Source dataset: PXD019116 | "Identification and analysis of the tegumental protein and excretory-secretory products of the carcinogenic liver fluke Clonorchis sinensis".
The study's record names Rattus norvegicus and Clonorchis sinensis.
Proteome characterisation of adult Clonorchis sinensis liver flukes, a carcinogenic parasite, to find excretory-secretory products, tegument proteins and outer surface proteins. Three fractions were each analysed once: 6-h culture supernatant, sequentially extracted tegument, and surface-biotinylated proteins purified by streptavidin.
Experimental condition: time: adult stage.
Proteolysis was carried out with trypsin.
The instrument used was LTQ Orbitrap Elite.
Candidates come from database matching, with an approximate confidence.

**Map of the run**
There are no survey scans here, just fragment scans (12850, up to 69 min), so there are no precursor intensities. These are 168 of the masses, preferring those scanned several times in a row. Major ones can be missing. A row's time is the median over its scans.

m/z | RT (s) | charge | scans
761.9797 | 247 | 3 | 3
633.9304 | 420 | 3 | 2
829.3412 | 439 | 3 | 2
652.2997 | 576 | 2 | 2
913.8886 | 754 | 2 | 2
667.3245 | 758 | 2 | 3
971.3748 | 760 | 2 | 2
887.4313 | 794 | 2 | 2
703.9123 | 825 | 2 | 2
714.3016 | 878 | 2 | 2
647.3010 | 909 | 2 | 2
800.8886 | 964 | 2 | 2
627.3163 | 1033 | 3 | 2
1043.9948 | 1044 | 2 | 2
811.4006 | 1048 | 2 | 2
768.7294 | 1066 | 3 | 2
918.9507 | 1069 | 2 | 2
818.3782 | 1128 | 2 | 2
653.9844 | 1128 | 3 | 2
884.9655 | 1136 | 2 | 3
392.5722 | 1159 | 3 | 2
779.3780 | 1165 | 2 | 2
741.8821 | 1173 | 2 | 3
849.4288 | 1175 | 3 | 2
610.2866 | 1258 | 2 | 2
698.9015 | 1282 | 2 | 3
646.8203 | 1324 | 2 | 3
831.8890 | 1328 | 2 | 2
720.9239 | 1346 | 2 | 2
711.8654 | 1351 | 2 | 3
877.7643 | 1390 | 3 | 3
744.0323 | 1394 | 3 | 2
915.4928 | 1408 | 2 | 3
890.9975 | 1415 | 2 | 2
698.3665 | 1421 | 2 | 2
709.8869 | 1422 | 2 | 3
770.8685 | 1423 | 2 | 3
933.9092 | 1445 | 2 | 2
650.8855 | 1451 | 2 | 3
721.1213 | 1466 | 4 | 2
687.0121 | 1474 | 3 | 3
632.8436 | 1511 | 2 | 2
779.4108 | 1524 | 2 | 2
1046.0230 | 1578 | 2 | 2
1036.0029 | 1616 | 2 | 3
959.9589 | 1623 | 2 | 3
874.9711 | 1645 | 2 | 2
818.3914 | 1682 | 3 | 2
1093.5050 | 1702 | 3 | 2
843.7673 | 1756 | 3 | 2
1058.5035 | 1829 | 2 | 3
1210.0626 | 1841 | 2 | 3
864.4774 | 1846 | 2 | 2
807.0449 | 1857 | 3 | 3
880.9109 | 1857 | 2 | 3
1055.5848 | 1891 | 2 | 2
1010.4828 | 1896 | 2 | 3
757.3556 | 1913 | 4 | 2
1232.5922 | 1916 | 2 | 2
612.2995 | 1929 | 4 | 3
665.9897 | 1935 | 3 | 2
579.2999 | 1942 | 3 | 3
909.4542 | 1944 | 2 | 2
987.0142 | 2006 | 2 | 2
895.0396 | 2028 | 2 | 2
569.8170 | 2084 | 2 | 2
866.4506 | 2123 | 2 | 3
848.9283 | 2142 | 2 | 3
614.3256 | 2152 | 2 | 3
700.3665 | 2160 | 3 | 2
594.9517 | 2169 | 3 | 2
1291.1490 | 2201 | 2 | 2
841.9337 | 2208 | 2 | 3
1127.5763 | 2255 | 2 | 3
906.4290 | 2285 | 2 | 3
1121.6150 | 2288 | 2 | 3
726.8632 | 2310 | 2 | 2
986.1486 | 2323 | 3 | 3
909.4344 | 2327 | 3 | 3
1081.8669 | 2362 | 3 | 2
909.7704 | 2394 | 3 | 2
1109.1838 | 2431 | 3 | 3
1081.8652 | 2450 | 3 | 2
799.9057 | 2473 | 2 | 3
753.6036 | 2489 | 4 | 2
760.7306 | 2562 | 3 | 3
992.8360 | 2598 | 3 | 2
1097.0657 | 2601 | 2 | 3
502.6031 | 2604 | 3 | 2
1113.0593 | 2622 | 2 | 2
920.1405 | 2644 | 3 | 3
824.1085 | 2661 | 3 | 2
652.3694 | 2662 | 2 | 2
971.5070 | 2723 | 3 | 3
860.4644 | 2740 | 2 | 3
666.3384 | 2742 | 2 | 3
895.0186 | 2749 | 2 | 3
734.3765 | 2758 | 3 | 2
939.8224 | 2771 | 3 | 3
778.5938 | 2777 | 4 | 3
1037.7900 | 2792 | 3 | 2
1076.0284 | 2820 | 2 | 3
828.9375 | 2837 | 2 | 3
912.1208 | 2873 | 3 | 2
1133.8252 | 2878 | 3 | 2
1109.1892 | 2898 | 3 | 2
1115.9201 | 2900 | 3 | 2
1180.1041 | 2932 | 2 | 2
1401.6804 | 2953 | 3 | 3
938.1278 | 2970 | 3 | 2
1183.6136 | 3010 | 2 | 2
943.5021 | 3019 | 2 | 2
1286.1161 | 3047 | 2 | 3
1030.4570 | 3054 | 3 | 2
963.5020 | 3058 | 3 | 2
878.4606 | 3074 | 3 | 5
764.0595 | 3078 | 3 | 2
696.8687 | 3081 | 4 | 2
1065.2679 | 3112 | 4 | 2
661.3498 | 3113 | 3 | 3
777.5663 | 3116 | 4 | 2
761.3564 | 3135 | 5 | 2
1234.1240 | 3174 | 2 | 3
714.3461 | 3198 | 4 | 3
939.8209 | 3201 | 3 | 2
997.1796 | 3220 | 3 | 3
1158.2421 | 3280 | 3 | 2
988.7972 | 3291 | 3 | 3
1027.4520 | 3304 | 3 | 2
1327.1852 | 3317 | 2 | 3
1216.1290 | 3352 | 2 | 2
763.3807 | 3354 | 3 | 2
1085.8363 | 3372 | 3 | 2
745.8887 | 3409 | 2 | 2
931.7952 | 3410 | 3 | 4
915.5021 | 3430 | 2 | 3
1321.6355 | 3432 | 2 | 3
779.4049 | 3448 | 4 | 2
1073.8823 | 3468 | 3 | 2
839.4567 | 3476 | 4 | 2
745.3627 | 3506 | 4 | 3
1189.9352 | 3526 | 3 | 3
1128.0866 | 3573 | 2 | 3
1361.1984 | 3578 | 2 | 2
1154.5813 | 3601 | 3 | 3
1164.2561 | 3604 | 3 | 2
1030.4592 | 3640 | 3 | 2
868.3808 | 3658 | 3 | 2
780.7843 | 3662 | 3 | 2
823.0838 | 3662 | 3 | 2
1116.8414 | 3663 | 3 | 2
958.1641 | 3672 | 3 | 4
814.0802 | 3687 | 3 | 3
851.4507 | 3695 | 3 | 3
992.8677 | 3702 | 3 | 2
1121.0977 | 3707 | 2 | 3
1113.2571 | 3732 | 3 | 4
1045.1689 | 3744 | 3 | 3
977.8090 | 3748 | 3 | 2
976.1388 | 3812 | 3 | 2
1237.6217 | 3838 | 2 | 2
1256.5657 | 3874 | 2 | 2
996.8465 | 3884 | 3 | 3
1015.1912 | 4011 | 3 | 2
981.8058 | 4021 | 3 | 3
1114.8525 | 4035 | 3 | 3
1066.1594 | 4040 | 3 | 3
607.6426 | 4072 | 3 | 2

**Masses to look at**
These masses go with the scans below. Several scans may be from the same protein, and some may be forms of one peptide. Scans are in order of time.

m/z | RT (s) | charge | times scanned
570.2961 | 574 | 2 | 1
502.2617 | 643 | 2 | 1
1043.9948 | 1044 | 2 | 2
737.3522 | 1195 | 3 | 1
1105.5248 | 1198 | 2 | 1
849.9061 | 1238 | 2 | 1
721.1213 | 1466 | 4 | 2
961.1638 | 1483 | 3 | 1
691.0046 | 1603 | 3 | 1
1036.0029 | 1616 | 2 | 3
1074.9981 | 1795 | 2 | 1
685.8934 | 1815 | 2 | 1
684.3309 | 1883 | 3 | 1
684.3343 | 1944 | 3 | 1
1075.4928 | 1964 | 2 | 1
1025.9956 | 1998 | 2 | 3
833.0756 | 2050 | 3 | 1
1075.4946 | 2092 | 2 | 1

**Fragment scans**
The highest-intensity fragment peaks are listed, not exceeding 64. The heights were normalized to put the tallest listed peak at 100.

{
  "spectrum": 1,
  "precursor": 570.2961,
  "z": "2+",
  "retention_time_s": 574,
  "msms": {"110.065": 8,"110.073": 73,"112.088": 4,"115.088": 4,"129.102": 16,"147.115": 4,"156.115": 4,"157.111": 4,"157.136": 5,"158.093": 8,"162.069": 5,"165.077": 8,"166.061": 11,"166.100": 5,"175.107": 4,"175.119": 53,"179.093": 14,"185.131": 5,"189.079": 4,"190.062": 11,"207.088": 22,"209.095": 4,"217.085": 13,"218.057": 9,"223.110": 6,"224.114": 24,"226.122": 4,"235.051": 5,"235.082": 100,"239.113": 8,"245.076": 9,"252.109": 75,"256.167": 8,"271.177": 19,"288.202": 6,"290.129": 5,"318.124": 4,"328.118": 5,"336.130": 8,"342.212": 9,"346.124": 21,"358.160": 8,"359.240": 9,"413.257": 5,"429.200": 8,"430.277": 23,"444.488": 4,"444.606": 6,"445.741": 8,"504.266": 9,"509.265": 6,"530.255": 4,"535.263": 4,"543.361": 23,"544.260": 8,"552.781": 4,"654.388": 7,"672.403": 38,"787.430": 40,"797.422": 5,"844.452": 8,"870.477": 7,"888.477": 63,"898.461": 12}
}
Top hit: NHTDEIAALR (99%)
Peaks accounted for:
- Imm-H, 110.073
- Imm-R-NH3, 112.088
- y1-NH3, 158.093
- y1, 175.119
- a2, 224.114
- b2-NH3, 235.082
- internal HT, 239.113
- internal DE, 245.076
- b2, 252.109
- internal IAA, 256.167
- y2-NH3, 271.177
- y2, 288.202
- b3-NH3, 336.130
- y3-NH3, 342.212
- internal TDE, 346.124
- internal DEI, 358.160
- y3, 359.240
- internal DEIA, 429.200
- y4, 430.277
- y9-H2O²⁺, 504.266
- y5, 543.361
- y6-H2O, 654.388
- y6, 672.403
- y7, 787.430
- y8, 888.477

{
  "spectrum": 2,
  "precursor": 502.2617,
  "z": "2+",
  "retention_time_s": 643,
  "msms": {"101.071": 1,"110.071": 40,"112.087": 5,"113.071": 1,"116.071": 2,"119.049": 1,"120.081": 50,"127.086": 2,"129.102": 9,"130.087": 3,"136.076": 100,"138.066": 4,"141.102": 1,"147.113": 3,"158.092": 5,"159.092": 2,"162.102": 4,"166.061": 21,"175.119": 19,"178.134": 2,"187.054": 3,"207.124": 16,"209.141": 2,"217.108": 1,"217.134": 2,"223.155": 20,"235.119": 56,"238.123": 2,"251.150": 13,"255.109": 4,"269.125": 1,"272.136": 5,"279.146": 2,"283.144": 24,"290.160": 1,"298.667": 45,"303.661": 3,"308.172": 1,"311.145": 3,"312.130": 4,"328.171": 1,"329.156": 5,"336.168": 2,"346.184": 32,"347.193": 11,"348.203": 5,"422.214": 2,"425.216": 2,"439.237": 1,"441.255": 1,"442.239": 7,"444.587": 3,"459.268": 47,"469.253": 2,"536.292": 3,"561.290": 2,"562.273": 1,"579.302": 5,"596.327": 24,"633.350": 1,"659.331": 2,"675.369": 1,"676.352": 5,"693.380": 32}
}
Top hit: YFPHIGNR (99%)
Peaks accounted for:
- Imm-H, 110.071
- Imm-R-NH3, 112.087
- Imm-F, 120.081
- Imm-Y, 136.076
- y1-NH3, 158.092
- y1, 175.119
- internal PH-CO, 207.124
- internal HI-CO, 223.155
- internal PH, 235.119
- internal HI, 251.150
- y2-NH3, 272.136
- a2, 283.144
- y5²⁺, 298.667
- internal HIG, 308.172
- y3-H2O, 328.171
- y3-NH3, 329.156
- y3, 346.184
- y6²⁺, 347.193
- internal PHI, 348.203
- internal HIGN, 422.214
- y4-H2O, 441.255
- y4-NH3, 442.239
- y4, 459.268
- y5-NH3, 579.302
- y5, 596.327
- y6-NH3, 676.352
- y6, 693.380

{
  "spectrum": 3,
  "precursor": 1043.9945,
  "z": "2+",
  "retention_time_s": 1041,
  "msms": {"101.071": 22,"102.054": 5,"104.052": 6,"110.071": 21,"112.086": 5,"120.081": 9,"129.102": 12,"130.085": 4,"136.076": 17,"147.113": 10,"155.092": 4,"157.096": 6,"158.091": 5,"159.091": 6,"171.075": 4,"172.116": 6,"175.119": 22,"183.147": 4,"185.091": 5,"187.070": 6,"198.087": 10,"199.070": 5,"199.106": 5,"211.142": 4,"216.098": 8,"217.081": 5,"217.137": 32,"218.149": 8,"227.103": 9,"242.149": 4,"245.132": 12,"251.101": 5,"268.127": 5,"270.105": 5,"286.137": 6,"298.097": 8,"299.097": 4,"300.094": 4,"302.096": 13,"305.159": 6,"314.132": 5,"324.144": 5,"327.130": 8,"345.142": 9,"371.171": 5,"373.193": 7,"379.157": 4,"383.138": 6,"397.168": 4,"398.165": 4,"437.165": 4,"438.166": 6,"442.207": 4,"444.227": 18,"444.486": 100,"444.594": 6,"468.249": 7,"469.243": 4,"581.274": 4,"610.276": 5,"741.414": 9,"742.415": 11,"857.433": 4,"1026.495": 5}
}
Top hit: MIQSELPESM[Oxidation]EGTAVSYAK (90%)
Peaks accounted for:
- Imm-Q, 101.071
- Imm-E, 102.054
- Imm-M, 104.052
- y1-H2O, 129.102
- y1-NH3, 130.085
- Imm-Y, 136.076
- y1, 147.113
- a2, 217.137
- y2, 218.149
- b2, 245.132
- b3, 373.193
- b4-H2O, 442.207
- y4, 468.249

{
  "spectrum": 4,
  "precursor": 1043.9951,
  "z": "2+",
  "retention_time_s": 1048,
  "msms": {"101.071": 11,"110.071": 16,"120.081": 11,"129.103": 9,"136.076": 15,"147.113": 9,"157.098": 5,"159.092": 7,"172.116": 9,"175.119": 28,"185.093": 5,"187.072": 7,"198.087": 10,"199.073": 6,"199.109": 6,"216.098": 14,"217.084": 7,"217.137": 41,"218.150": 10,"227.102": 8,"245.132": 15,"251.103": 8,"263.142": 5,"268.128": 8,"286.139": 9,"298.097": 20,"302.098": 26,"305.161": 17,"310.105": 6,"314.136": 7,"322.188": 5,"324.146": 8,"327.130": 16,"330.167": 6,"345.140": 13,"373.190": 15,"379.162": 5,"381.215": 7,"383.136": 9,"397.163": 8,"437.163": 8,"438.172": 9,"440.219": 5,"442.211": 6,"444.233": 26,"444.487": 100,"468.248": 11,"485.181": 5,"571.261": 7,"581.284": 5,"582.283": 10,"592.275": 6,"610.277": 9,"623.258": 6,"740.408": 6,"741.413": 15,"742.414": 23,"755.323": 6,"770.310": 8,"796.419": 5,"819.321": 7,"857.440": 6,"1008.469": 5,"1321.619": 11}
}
The same precursor as scan 3 and at about the same time. Recurring here: scan 3's b2, b3, y1, y2 and y4.
Top hit: MIQSELPESM[Oxidation]EGTAVSYAK (90%)
Peaks accounted for:
- Imm-Q, 101.071
- y1-H2O, 129.103
- Imm-Y, 136.076
- y1, 147.113
- a2, 217.137
- y2, 218.150
- b2, 245.132
- b3, 373.190
- y3, 381.215
- b4-H2O, 442.211
- y4, 468.248
- y8, 796.419
- y13-CH4SO, 1321.619

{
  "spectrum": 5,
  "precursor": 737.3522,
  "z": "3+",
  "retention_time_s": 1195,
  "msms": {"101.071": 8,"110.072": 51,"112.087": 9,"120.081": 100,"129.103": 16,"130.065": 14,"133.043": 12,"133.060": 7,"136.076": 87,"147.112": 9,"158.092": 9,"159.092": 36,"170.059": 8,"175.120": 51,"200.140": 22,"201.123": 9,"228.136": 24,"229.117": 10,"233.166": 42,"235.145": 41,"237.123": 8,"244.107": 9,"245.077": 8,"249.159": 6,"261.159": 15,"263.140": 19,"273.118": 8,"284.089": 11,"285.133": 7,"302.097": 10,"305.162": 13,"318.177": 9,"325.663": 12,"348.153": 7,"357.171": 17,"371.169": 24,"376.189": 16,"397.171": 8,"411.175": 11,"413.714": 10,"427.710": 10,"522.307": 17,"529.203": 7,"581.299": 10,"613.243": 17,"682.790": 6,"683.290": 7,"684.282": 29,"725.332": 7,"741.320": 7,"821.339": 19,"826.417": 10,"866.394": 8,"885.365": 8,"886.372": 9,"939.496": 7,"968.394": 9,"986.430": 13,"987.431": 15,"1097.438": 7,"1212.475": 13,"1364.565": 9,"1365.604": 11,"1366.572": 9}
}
Top hit: VYINLDQPGSHTC[Carbamidomethyl]GYC[Carbamidomethyl]GLR (90%)
Peaks accounted for:
- Imm-Q, 101.071
- Imm-H, 110.072
- Imm-R-NH3, 112.087
- Imm-C(cam), 133.043
- Imm-Y, 136.076
- y1-NH3, 158.092
- y1, 175.120
- a2, 235.145
- b2, 263.140
- y12²⁺, 682.790
- y12²⁺ 13C, 683.290
- y6, 725.332
- y7, 885.365
- y8-H2O, 968.394
- y8, 986.430
- y8 13C, 987.431
- y12, 1364.565

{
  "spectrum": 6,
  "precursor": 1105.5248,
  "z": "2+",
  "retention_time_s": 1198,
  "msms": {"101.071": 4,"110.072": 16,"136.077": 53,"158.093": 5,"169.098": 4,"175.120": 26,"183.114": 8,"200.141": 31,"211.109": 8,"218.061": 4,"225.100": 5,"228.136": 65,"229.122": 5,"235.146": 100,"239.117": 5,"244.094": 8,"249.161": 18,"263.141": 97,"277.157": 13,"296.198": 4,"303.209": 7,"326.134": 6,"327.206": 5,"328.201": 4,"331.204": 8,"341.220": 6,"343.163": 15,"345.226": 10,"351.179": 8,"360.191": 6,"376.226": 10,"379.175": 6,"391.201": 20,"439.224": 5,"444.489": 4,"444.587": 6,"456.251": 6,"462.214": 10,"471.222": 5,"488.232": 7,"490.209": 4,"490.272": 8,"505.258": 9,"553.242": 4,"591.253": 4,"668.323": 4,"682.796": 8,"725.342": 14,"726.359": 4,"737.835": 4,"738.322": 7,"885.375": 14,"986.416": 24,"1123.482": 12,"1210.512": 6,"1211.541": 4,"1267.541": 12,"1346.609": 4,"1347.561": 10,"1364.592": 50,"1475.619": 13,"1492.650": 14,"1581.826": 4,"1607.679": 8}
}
Same neutral mass as scan 5, in a different charge state and at about the same time. The peaks in common include scan 5's b2, y1, y6, y7, y8, y12 and y12²⁺.
Top hit: VYINLDQPGSHTC[Carbamidomethyl]GYC[Carbamidomethyl]GLR (99%)
Peaks accounted for:
- Imm-Q, 101.071
- Imm-H, 110.072
- Imm-Y, 136.077
- y1-NH3, 158.093
- y1, 175.120
- internal IN-CO, 200.141
- internal C[Carbamidomethyl]G, 218.061
- internal SH, 225.100
- internal IN, 228.136
- internal LD, 229.122
- a2, 235.146
- internal HT, 239.117
- internal DQ, 244.094
- internal YI-CO, 249.161
- b2, 263.141
- internal YI, 277.157
- y3-NH3, 328.201
- internal INL, 341.220
- internal NLD, 343.163
- y3, 345.226
- b3, 376.226
- internal PGSH, 379.175
- internal YIN, 391.201
- internal INLD, 456.251
- internal NLDQ, 471.222
- y4-NH3, 488.232
- b4, 490.272
- y4, 505.258
- y9-H2O²⁺, 553.242
- y5, 668.323
- y12²⁺, 682.796
- y6, 725.342
- y13-NH3²⁺, 738.322
- y7, 885.375
- y8, 986.416
- y9, 1123.482
- y10, 1210.512
- y11, 1267.541
- y12-NH3, 1347.561
- y12, 1364.592
- y13-NH3, 1475.619
- y13, 1492.650
- y14, 1607.679

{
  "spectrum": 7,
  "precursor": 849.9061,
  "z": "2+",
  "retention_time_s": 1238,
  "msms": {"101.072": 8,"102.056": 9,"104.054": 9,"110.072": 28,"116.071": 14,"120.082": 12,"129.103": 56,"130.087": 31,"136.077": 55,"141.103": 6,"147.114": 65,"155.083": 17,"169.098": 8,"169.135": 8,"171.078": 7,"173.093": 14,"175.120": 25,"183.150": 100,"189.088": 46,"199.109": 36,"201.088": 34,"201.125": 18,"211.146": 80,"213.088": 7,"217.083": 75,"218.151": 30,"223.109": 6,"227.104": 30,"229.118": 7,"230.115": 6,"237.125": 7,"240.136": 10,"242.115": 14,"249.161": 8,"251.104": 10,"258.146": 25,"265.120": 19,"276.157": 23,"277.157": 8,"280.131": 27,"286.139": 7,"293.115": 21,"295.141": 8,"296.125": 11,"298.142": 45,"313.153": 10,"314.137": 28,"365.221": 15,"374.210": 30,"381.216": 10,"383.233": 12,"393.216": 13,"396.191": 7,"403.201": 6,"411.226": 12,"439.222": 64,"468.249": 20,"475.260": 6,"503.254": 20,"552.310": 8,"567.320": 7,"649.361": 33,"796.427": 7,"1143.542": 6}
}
Relative to scan 3, this peptide measures about 388.18 Da lighter. The peaks in common include scan 3's y1, y2 and y4.
Top hit: SELPESMEGTAVSYAK (98%)
Peaks accounted for:
- Imm-E, 102.056
- Imm-M, 104.054
- y1-H2O, 129.103
- y1-NH3, 130.087
- Imm-Y, 136.077
- y1, 147.114
- a2, 189.088
- y2-NH3, 201.125
- b2, 217.083
- y2, 218.151
- internal GTA, 230.115
- internal AVS-H2O, 240.136
- internal AVS, 258.146
- internal PES-H2O, 296.125
- internal PES, 314.137
- y3, 381.216
- y4, 468.249
- y5, 567.320
- y8, 796.427
- y11, 1143.542

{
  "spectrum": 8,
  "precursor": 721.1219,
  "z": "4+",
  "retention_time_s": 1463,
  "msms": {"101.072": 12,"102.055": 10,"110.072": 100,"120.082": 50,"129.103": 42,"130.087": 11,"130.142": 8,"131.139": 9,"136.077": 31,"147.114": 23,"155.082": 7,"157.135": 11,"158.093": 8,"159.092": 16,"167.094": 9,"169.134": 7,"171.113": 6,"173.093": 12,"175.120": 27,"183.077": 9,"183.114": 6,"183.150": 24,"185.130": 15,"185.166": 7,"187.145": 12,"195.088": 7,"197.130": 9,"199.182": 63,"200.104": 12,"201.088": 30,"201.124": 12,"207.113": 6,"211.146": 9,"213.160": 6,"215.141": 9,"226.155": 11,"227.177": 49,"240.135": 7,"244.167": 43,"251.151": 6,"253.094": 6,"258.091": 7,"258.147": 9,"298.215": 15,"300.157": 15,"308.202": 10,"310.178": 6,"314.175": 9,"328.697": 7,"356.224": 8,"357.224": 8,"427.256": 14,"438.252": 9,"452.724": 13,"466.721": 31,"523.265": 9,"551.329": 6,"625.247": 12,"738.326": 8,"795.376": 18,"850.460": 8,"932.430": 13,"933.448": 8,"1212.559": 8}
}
Top hit: LIAEVPPIPC[Carbamidomethyl]TEHIVSC[Carbamidomethyl]DGGGGALGHPK (90%)
Peaks accounted for:
- Imm-E, 102.055
- Imm-H, 110.072
- y1-H2O, 129.103
- y1-NH3, 130.087
- y1, 147.114
- a2, 199.182
- y2-H2O, 226.155
- b2, 227.177
- y2, 244.167
- b3, 298.215
- internal AEV, 300.157
- internal PPI, 308.202
- internal IAE, 314.175
- b4, 427.256
- y4, 438.252
- y5, 551.329
- internal PC[Carbamidomethyl]TEH, 625.247
- internal PC[Carbamidomethyl]TEHI, 738.326
- y10, 850.460
- y13, 1212.559

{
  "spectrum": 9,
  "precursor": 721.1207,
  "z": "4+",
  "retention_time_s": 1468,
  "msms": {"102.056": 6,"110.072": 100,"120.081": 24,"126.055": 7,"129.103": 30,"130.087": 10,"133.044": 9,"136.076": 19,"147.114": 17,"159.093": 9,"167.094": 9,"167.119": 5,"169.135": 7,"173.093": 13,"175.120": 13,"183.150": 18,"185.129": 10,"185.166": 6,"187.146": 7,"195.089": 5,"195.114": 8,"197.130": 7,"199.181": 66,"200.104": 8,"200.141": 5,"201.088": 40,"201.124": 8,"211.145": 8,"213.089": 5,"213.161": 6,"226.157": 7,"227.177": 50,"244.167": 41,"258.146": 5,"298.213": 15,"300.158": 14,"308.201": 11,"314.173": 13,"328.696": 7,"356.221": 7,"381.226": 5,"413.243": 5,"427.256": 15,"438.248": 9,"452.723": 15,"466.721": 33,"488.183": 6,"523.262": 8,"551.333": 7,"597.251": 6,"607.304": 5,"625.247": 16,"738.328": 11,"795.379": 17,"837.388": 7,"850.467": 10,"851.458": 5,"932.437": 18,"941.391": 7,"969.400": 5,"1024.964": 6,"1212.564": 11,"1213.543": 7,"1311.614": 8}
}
The same precursor as scan 8 and at about the same time. Shared peaks include scan 8's b2, b3, b4, y1, y2, y4 and y5.
Top hit: LIAEVPPIPC[Carbamidomethyl]TEHIVSC[Carbamidomethyl]DGGGGALGHPK (90%)
Peaks accounted for:
- Imm-E, 102.056
- Imm-H, 110.072
- y1-H2O, 129.103
- y1-NH3, 130.087
- Imm-C(cam), 133.044
- y1, 147.114
- internal GH-CO, 167.094
- internal PP-CO, 167.119
- internal VP-CO, 169.135
- internal AE-CO, 173.093
- internal PI-CO, 183.150
- internal IA, 185.129
- internal IV-CO, 185.166
- internal GH, 195.089
- internal PP, 195.114
- internal VP, 197.130
- a2, 199.181
- internal AE, 201.088
- internal PI, 211.145
- internal IV, 213.161
- y2-H2O, 226.157
- b2, 227.177
- y2, 244.167
- b3, 298.213
- internal AEV, 300.158
- internal PPI, 308.201
- internal IAE, 314.173
- y3, 381.226
- internal IAEV, 413.243
- b4, 427.256
- y4, 438.248
- internal PC[Carbamidomethyl]TE, 488.183
- y5, 551.333
- internal PC[Carbamidomethyl]TEH, 625.247
- internal PC[Carbamidomethyl]TEHI, 738.328
- y17-NH3²⁺, 837.388
- y20²⁺, 1024.964
- y14, 1311.614

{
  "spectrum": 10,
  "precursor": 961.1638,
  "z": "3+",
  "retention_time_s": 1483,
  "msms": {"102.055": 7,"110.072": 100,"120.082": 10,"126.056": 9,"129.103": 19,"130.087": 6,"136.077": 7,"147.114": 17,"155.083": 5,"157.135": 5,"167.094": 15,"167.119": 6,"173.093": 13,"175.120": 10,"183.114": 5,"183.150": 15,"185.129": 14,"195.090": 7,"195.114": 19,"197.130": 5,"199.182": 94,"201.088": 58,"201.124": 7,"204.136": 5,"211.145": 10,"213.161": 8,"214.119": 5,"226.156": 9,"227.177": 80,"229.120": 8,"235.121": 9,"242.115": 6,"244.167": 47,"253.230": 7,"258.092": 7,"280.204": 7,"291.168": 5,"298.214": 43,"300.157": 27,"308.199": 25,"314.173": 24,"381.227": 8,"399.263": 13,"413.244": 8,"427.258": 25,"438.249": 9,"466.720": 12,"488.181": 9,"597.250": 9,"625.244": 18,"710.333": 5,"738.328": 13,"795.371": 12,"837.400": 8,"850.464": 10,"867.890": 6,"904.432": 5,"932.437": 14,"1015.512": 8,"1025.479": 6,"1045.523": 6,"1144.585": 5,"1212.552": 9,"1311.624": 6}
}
The same neutral mass as scan 8, in a different charge state and at about the same time. Shared peaks include that scan's b2, b3, b4, y1, y2, y4, y10 and y13.
Top hit: LIAEVPPIPC[Carbamidomethyl]TEHIVSC[Carbamidomethyl]DGGGGALGHPK (90%)
Peaks accounted for:
- Imm-E, 102.055
- Imm-H, 110.072
- y1-H2O, 129.103
- y1-NH3, 130.087
- y1, 147.114
- internal IA-CO, 157.135
- internal GH-CO, 167.094
- internal PP-CO, 167.119
- internal AE-CO, 173.093
- internal PI-CO, 183.150
- internal IA, 185.129
- internal GH, 195.090
- internal PP, 195.114
- internal VP, 197.130
- a2, 199.182
- internal AE, 201.088
- internal EV-CO, 201.124
- internal PI, 211.145
- internal IV, 213.161
- y2-H2O, 226.156
- b2, 227.177
- internal EV, 229.120
- internal HP, 235.121
- y2, 244.167
- internal PC[Carbamidomethyl], 258.092
- b3-H2O, 280.204
- b3, 298.214
- internal AEV, 300.157
- internal PPI, 308.199
- internal IAE, 314.173
- y3, 381.227
- a4, 399.263
- internal IAEV, 413.244
- b4, 427.258
- y4, 438.249
- internal PC[Carbamidomethyl]TE, 488.181
- internal PC[Carbamidomethyl]TEH, 625.244
- internal PC[Carbamidomethyl]TEHI, 738.328
- y17-NH3²⁺, 837.400
- y10, 850.464
- y13, 1212.552
- y14, 1311.624

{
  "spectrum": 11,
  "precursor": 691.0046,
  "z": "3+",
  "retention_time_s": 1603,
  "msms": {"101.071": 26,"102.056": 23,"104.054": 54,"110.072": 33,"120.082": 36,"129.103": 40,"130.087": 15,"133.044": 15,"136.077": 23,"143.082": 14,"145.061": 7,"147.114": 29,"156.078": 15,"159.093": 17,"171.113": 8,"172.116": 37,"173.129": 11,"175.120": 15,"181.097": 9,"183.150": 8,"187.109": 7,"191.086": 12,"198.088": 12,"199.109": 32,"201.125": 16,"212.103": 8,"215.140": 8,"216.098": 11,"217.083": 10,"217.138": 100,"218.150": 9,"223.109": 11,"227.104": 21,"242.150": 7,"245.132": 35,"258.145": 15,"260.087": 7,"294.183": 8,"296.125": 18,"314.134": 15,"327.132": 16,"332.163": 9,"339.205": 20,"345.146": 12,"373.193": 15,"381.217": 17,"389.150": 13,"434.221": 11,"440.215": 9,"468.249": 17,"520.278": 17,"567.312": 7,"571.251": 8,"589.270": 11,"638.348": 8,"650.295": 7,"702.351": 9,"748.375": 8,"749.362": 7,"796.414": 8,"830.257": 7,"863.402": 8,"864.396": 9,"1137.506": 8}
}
Compared with scan 3, the neutral mass is about 15.98 Da lighter. The peaks in common include that scan's b2, b3, y1, y2 and y4.
Top hit: MIQSELPESMEGTAVSYAK (99%)
Peaks accounted for:
- Imm-Q, 101.071
- Imm-E, 102.056
- Imm-M, 104.054
- y1-H2O, 129.103
- y1-NH3, 130.087
- Imm-Y, 136.077
- y1, 147.114
- y2-NH3, 201.125
- a2, 217.138
- y2, 218.150
- b2, 245.132
- internal AVS, 258.145
- internal PES-H2O, 296.125
- internal PES, 314.134
- b3, 373.193
- y3, 381.217
- y4, 468.249
- y5, 567.312
- b5-H2O, 571.251
- b5, 589.270
- y6, 638.348
- b6, 702.351
- y8, 796.414

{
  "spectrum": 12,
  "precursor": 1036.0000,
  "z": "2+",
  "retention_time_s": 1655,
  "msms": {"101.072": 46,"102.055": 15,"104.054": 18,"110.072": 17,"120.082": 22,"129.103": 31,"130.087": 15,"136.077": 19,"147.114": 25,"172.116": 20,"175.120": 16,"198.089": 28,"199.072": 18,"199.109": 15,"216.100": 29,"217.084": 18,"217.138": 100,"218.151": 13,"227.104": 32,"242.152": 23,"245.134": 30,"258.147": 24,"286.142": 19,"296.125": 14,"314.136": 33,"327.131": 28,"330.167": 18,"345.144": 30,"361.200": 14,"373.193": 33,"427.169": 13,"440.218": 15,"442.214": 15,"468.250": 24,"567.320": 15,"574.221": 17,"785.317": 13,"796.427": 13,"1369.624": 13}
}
The same neutral mass as scan 11, at another charge. The peaks in common include that scan's b2, b3, y1, y2, y4, y5 and y8.
Top hit: MIQSELPESMEGTAVSYAK (90%)
Peaks accounted for:
- Imm-Q, 101.072
- Imm-E, 102.055
- Imm-M, 104.054
- y1-H2O, 129.103
- y1-NH3, 130.087
- Imm-Y, 136.077
- y1, 147.114
- a2, 217.138
- y2, 218.151
- b2, 245.134
- internal AVS, 258.147
- internal PES-H2O, 296.125
- internal PES, 314.136
- internal QSE-H2O, 327.131
- internal SEL, 330.167
- internal QSE, 345.144
- b3, 373.193
- b4-H2O, 442.214
- y4, 468.250
- y5, 567.320
- internal PESME, 574.221
- y8, 796.427

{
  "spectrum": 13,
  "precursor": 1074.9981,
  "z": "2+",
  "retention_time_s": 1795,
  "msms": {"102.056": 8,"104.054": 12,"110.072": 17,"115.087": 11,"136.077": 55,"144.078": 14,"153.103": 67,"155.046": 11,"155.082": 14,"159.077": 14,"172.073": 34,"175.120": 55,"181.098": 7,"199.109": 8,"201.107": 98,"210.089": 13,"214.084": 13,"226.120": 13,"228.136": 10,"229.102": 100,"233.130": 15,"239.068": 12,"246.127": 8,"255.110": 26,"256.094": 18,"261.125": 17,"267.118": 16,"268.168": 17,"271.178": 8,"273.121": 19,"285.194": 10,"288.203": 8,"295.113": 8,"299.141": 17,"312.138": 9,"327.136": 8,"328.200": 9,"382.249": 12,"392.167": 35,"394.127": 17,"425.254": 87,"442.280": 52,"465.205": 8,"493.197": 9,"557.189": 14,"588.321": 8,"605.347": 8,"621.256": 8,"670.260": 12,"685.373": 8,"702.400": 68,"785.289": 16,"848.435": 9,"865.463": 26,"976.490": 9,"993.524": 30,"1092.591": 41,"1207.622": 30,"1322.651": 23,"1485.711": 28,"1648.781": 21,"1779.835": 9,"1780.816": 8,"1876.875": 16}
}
Top hit: NGTPMYYDDVQYPYPGIR (99%)
Peaks accounted for:
- Imm-M, 104.054
- Imm-Y, 136.077
- a2, 144.078
- b2-NH3, 155.046
- internal PG, 155.082
- internal GT, 159.077
- b2, 172.073
- y1, 175.120
- internal TP-H2O, 181.098
- internal TP, 199.109
- internal PM-CO, 201.107
- internal VQ, 228.136
- internal PM, 229.102
- internal YP-CO, 233.130
- b3-H2O, 255.110
- b3-NH3, 256.094
- internal YP, 261.125
- internal MY-CO, 267.118
- internal PGI, 268.168
- y2-NH3, 271.178
- b3, 273.121
- y2, 288.203
- internal MY, 295.113
- internal YY-CO, 299.141
- internal YY, 327.136
- y3-NH3, 328.200
- internal PMY, 392.167
- internal YDD, 394.127
- y4-NH3, 425.254
- y4, 442.280
- internal YDDV, 493.197
- internal YYDD, 557.189
- y5-NH3, 588.321
- y5, 605.347
- internal PMYYD, 670.260
- y6-NH3, 685.373
- y6, 702.400
- internal PMYYDD, 785.289
- y7-NH3, 848.435
- y7, 865.463
- y8-NH3, 976.490
- y8, 993.524
- y9, 1092.591
- y10, 1207.622
- y11, 1322.651
- y12, 1485.711
- y13, 1648.781
- y15, 1876.875

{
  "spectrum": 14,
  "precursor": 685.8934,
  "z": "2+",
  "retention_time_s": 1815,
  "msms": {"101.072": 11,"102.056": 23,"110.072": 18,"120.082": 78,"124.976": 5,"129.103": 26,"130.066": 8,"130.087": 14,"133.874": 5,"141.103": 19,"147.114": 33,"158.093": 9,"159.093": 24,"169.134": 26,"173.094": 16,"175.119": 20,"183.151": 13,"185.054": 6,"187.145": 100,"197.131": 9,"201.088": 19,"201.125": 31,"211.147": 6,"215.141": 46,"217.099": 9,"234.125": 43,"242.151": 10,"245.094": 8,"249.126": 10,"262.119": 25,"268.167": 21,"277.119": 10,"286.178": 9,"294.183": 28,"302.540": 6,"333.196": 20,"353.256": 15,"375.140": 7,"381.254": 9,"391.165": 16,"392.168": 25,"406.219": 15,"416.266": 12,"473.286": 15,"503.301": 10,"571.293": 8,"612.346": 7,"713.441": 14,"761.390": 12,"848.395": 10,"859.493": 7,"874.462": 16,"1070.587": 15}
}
Top hit: TLAEATAPLGIWK (90%)
Peaks accounted for:
- Imm-E, 102.056
- y1-H2O, 129.103
- y1-NH3, 130.087
- y1, 147.114
- Imm-W, 159.093
- a2, 187.145
- b2-H2O, 197.131
- b2, 215.141
- b3-H2O, 268.167
- b3, 286.178
- y2, 333.196
- internal PLGI, 381.254
- y4, 503.301
- y6, 713.441

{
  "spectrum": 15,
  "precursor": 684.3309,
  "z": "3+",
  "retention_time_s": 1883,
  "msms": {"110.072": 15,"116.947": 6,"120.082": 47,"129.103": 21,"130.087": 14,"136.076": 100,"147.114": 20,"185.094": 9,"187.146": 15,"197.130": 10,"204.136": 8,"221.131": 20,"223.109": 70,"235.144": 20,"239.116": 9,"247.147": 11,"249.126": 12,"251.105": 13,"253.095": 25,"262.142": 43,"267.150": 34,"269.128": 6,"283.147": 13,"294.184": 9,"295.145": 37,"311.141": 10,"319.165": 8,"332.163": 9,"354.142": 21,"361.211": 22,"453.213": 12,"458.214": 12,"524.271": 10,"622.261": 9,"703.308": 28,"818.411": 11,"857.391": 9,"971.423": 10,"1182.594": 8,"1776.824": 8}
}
Top hit: SYVTHDPGNYVFFYVDK (99%)
Peaks accounted for:
- Imm-H, 110.072
- Imm-F, 120.082
- y1-H2O, 129.103
- y1-NH3, 130.087
- Imm-Y, 136.076
- y1, 147.114
- a2, 223.109
- internal TH, 239.116
- internal VF, 247.147
- b2, 251.105
- internal HD, 253.095
- y2, 262.142
- internal FF-CO, 267.150
- internal PGN, 269.128
- internal FY-CO, 283.147
- internal FF, 295.145
- internal FY, 311.141
- b3-H2O, 332.163
- internal THD, 354.142
- y3, 361.211
- internal VTHD, 453.213
- internal FFY, 458.214
- y4, 524.271
- b6, 703.308
- y6, 818.411
- b8, 857.391
- b9, 971.423

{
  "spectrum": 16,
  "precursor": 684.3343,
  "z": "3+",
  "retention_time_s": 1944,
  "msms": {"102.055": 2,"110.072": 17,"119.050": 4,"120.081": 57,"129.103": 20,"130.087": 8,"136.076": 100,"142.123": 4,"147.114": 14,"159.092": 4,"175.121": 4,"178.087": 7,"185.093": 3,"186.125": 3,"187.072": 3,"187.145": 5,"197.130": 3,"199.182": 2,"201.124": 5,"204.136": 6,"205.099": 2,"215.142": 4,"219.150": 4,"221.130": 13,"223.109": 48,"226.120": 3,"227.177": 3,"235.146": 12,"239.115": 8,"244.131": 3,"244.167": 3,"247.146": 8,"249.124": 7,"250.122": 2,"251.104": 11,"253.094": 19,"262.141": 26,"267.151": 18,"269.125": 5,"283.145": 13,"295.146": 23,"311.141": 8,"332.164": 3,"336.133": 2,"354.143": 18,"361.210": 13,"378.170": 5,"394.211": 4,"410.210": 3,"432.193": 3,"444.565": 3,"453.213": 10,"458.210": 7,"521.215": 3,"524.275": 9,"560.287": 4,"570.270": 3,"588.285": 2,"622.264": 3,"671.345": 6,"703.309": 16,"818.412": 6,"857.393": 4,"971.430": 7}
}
The same precursor as scan 15. Shared peaks include that scan's b6, b8, b9, y1, y2, y3, y4 and y6.
Top hit: SYVTHDPGNYVFFYVDK (99%)
Peaks accounted for:
- Imm-H, 110.072
- Imm-F, 120.081
- y1-H2O, 129.103
- y1-NH3, 130.087
- Imm-Y, 136.076
- y1, 147.114
- internal VT, 201.124
- internal VF-CO, 219.150
- a2, 223.109
- internal TH, 239.115
- y2-H2O, 244.131
- internal VF, 247.146
- b2, 251.104
- internal HD, 253.094
- y2, 262.141
- internal FF-CO, 267.151
- internal PGN, 269.125
- internal FY-CO, 283.145
- internal FF, 295.146
- internal FY, 311.141
- b3-H2O, 332.164
- internal THD-H2O, 336.133
- internal THD, 354.143
- y3, 361.210
- internal YVD, 378.170
- internal YVF, 410.210
- internal PGNY, 432.193
- internal VTHD, 453.213
- internal FFY, 458.210
- y4, 524.275
- a5, 560.287
- b5-H2O, 570.270
- b5, 588.285
- y5, 671.345
- b6, 703.309
- y6, 818.412
- b8, 857.393
- b9, 971.430

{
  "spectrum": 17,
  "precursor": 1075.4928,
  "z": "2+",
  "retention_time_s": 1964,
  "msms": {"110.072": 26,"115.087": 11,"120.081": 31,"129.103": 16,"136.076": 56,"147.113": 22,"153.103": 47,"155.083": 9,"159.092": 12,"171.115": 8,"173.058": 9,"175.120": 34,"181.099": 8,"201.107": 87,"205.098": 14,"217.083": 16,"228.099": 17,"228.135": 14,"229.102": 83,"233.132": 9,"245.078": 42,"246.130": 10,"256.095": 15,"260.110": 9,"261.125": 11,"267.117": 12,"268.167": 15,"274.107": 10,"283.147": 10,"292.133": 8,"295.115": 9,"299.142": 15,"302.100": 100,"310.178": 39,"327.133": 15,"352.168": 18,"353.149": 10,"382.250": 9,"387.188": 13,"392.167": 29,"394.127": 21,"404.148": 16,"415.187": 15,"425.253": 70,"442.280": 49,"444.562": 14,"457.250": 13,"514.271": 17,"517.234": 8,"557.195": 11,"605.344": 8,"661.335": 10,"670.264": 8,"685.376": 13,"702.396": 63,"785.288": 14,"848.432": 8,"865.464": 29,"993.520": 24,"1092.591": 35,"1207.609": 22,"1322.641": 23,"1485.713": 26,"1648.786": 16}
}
Relative to scan 13, the neutral mass is about 0.99 Da heavier. Recurring here: that scan's y6, y7, y8, y9, y10, y11, y12 and y13. Moved by the same mass: scan 13's b2 to 173.058, b3 to 274.107.
Top hit: N[Deamidated]GTPMYYDDVQYPYPGIR (98%)
Peaks accounted for:
- Imm-Y, 136.076
- b2, 173.058
- y1, 175.120
- b3-H2O, 256.095
- internal PGI, 268.167
- b3, 274.107
- b4-H2O, 353.149
- internal PMY, 392.167
- internal YDD, 394.127
- y4-NH3, 425.253
- y4, 442.280
- internal YYDD, 557.195
- y5, 605.344
- y6-NH3, 685.376
- y6, 702.396
- internal PMYYDD, 785.288
- y7-NH3, 848.432
- y7, 865.464
- y8, 993.520
- y9, 1092.591
- y10, 1207.609
- y11, 1322.641
- y12, 1485.713
- y13, 1648.786

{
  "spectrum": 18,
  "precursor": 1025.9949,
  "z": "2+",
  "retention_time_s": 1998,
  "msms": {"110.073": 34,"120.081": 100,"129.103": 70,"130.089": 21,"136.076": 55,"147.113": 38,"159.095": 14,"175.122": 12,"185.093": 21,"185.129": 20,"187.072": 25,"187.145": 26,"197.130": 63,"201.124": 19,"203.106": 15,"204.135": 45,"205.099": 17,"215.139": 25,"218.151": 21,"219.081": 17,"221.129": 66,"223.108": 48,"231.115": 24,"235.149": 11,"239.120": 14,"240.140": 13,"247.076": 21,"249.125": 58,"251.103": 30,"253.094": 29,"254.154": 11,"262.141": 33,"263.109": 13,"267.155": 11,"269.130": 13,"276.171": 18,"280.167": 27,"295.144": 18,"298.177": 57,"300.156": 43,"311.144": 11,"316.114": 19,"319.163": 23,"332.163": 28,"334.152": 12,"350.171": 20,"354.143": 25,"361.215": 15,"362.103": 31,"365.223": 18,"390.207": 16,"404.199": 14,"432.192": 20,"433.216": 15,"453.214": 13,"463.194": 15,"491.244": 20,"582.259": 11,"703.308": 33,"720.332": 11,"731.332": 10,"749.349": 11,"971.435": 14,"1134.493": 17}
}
The same neutral mass as scan 15, at another charge, but 2 min later. Shared peaks include scan 15's b2, b6, b9, y1, y2 and y3.
Top hit: SYVTHDPGNYVFFYVDK (98%)
Peaks accounted for:
- Imm-H, 110.073
- Imm-F, 120.081
- y1-H2O, 129.103
- y1-NH3, 130.089
- Imm-Y, 136.076
- y1, 147.113
- a2, 223.108
- b2, 251.103
- y2, 262.141
- b3-H2O, 332.163
- b3, 350.171
- internal THD, 354.143
- y3, 361.215
- internal PGNY, 432.192
- b4-H2O, 433.216
- internal VTHD, 453.214
- b6, 703.308
- b9, 971.435
- b10, 1134.493

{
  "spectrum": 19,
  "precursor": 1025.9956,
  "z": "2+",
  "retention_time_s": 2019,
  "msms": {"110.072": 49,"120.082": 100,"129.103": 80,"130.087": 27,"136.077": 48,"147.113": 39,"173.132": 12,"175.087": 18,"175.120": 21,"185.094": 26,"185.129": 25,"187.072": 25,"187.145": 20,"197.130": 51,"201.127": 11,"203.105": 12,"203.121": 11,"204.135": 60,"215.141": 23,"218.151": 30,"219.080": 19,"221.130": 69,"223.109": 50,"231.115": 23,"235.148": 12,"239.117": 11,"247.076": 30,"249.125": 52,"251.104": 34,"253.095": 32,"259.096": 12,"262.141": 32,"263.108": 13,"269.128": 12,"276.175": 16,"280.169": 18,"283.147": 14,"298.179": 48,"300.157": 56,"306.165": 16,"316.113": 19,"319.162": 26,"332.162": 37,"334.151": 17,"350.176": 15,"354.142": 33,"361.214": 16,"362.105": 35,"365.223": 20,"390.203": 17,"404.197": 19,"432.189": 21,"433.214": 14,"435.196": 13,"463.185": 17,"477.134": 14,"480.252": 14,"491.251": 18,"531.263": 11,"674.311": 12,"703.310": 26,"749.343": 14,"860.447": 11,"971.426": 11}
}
Same precursor as scan 18 and at about the same time. Recurring here: that scan's b2, b3, b6, b9, y1, y2 and y3.
Top hit: SYVTHDPGNYVFFYVDK (55%)
Peaks accounted for:
- Imm-H, 110.072
- Imm-F, 120.082
- y1-H2O, 129.103
- y1-NH3, 130.087
- Imm-Y, 136.077
- y1, 147.113
- a2, 223.109
- b2, 251.104
- y2, 262.141
- internal PGN, 269.128
- b3-H2O, 332.162
- b3, 350.176
- internal THD, 354.142
- y3, 361.214
- internal PGNY, 432.189
- b4-H2O, 433.214
- internal PGNYV, 531.263
- b6, 703.310
- b9, 971.426

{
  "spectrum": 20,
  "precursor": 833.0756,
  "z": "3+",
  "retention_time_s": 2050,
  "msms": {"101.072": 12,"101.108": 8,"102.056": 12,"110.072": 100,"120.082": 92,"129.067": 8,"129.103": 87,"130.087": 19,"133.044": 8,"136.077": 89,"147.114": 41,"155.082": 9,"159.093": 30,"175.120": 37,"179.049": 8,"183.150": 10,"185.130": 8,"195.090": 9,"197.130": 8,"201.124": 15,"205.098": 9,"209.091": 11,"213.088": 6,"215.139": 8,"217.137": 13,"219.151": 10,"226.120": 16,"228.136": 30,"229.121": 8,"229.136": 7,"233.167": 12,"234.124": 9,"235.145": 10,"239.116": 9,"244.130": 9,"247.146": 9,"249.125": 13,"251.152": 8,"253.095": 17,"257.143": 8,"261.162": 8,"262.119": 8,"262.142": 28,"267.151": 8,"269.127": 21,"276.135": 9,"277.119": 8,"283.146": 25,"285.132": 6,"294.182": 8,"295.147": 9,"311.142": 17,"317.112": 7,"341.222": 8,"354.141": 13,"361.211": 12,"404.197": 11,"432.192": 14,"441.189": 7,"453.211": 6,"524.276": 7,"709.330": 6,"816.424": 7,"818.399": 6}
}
Compared with scan 16, this peptide measures about 446.22 Da heavier. Recurring here: that scan's y1, y2, y3 and y4.
Top hit: KNFGSYVTHDPGNYVFFYVDK (85%)
Peaks accounted for:
- a1, 101.108
- Imm-H, 110.072
- Imm-F, 120.082
- y1-H2O, 129.103
- y1-NH3, 130.087
- Imm-Y, 136.077
- y1, 147.114
- b2-NH3, 226.120
- y2-H2O, 244.130
- y2, 262.142
- internal PGN, 269.127
- internal THD, 354.141
- y3, 361.211
- internal PGNY, 432.192
- internal VTHD, 453.211
- y4, 524.276
- b13²⁺, 709.330

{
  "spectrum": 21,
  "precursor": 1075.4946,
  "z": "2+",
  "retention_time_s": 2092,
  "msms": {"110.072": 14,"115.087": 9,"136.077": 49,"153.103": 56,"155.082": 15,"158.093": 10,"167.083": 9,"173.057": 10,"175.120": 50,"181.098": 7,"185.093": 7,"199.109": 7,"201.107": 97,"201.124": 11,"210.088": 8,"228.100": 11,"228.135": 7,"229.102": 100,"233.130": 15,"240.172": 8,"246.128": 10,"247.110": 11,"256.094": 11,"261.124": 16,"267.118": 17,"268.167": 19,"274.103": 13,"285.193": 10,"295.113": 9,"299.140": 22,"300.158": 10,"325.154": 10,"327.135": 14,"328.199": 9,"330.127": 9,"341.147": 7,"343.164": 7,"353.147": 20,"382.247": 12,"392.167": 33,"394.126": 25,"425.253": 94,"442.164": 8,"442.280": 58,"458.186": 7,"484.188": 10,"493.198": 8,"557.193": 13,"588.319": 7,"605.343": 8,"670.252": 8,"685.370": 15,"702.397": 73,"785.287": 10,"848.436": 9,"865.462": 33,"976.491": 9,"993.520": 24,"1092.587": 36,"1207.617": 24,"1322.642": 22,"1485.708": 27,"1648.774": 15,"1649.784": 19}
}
The same precursor as scan 17, but 2 min later. Recurring here: that scan's y6, y7, y8, y9, y10, y11, y12 and y13.
Top hit: N[Deamidated]GTPMYYDDVQYPYPGIR (98%)
Peaks accounted for:
- Imm-Y, 136.077
- internal PG, 155.082
- y1-NH3, 158.093
- b2, 173.057
- y1, 175.120
- internal TP-H2O, 181.098
- internal TP, 199.109
- internal PM-CO, 201.107
- internal VQ, 228.135
- internal PM, 229.102
- internal YP-CO, 233.130
- b3-H2O, 256.094
- internal YP, 261.124
- internal MY-CO, 267.118
- internal PGI, 268.167
- b3, 274.103
- internal MY, 295.113
- internal YY-CO, 299.140
- internal YY, 327.135
- y3-NH3, 328.199
- internal DVQ, 343.164
- b4-H2O, 353.147
- internal PMY, 392.167
- internal YDD, 394.126
- y4-NH3, 425.253
- internal YYD, 442.164
- y4, 442.280
- b5-H2O, 484.188
- internal YDDV, 493.198
- internal YYDD, 557.193
- y5-NH3, 588.319
- y5, 605.343
- y6-NH3, 685.370
- y6, 702.397
- internal PMYYDD, 785.287
- y7-NH3, 848.436
- y7, 865.462
- y8-NH3, 976.491
- y8, 993.520
- y9, 1092.587
- y10, 1207.617
- y11, 1322.642
- y12, 1485.708
- y13, 1648.774
- y13 13C, 1649.784

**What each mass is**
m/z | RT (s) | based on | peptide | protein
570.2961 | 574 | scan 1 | NHTDEIAALR | Uncharacterized protein (A0A3R7FAS7)
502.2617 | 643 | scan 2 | YFPHIGNR | Uncharacterized protein (A0A3R7FAS7)
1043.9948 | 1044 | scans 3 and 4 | MIQSELPESM[Oxidation]EGTAVSYAK | Dynein light chain (G7Y6P7)
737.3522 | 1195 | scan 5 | VYINLDQPGSHTC[Carbamidomethyl]GYC[Carbamidomethyl]GLR | NADH dehydrogenase [ubiquinone] iron-sulfur protein 6, mitochondrial (A0A8T1MW07)
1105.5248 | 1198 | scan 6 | VYINLDQPGSHTC[Carbamidomethyl]GYC[Carbamidomethyl]GLR | NADH dehydrogenase [ubiquinone] iron-sulfur protein 6, mitochondrial (A0A8T1MW07)
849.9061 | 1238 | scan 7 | SELPESMEGTAVSYAK | Dynein light chain (G7Y6P7)
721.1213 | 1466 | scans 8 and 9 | LIAEVPPIPC[Carbamidomethyl]TEHIVSC[Carbamidomethyl]DGGGGALGHPK | NADH dehydrogenase [ubiquinone] iron-sulfur protein 6, mitochondrial (A0A8T1MW07)
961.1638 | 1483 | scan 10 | LIAEVPPIPC[Carbamidomethyl]TEHIVSC[Carbamidomethyl]DGGGGALGHPK | NADH dehydrogenase [ubiquinone] iron-sulfur protein 6, mitochondrial (A0A8T1MW07)
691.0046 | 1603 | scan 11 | MIQSELPESMEGTAVSYAK | Dynein light chain (G7Y6P7)
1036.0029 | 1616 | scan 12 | MIQSELPESMEGTAVSYAK | Dynein light chain (G7Y6P7)
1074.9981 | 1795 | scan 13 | NGTPMYYDDVQYPYPGIR | Uncharacterized protein (A0A3R7FAS7)
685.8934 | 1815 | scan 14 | TLAEATAPLGIWK | Uncharacterized protein (A0A3R7FAS7)
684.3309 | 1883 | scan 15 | SYVTHDPGNYVFFYVDK | Dynein light chain (G7Y6P7)
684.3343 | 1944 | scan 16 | SYVTHDPGNYVFFYVDK | Dynein light chain (G7Y6P7)
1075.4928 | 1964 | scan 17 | N[Deamidated]GTPMYYDDVQYPYPGIR | Uncharacterized protein (A0A3R7FAS7)
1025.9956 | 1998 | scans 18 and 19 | SYVTHDPGNYVFFYVDK | Dynein light chain (G7Y6P7)
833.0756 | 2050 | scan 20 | KNFGSYVTHDPGNYVFFYVDK | Dynein light chain (G7Y6P7)
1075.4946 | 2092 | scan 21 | N[Deamidated]GTPMYYDDVQYPYPGIR | Uncharacterized protein (A0A3R7FAS7)

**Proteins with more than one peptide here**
- Scans 1, 2, 13, 14, 17 and 21: 4 peptides of Uncharacterized protein (CSKR_100773, A0A3R7FAS7). These scans cover residues 35-42, 50-67, 70-79 and 105-117 of its 429 residues.
- Scans 3, 4, 7, 11, 12, 15, 16, 18 and 20: 4 peptides of Dynein light chain (CLF_101849, G7Y6P7). These scans cover residues 6-24 and 58-78 of its 87 residues. Scan 19 may belong here too.
- Scans 5, 6, 8, 9 and 10: 2 peptides of NADH dehydrogenase [ubiquinone] iron-sulfur protein 6, mitochondrial (CSKR_202349, A0A8T1MW07). These scans cover residues 64-110 of its 119 residues.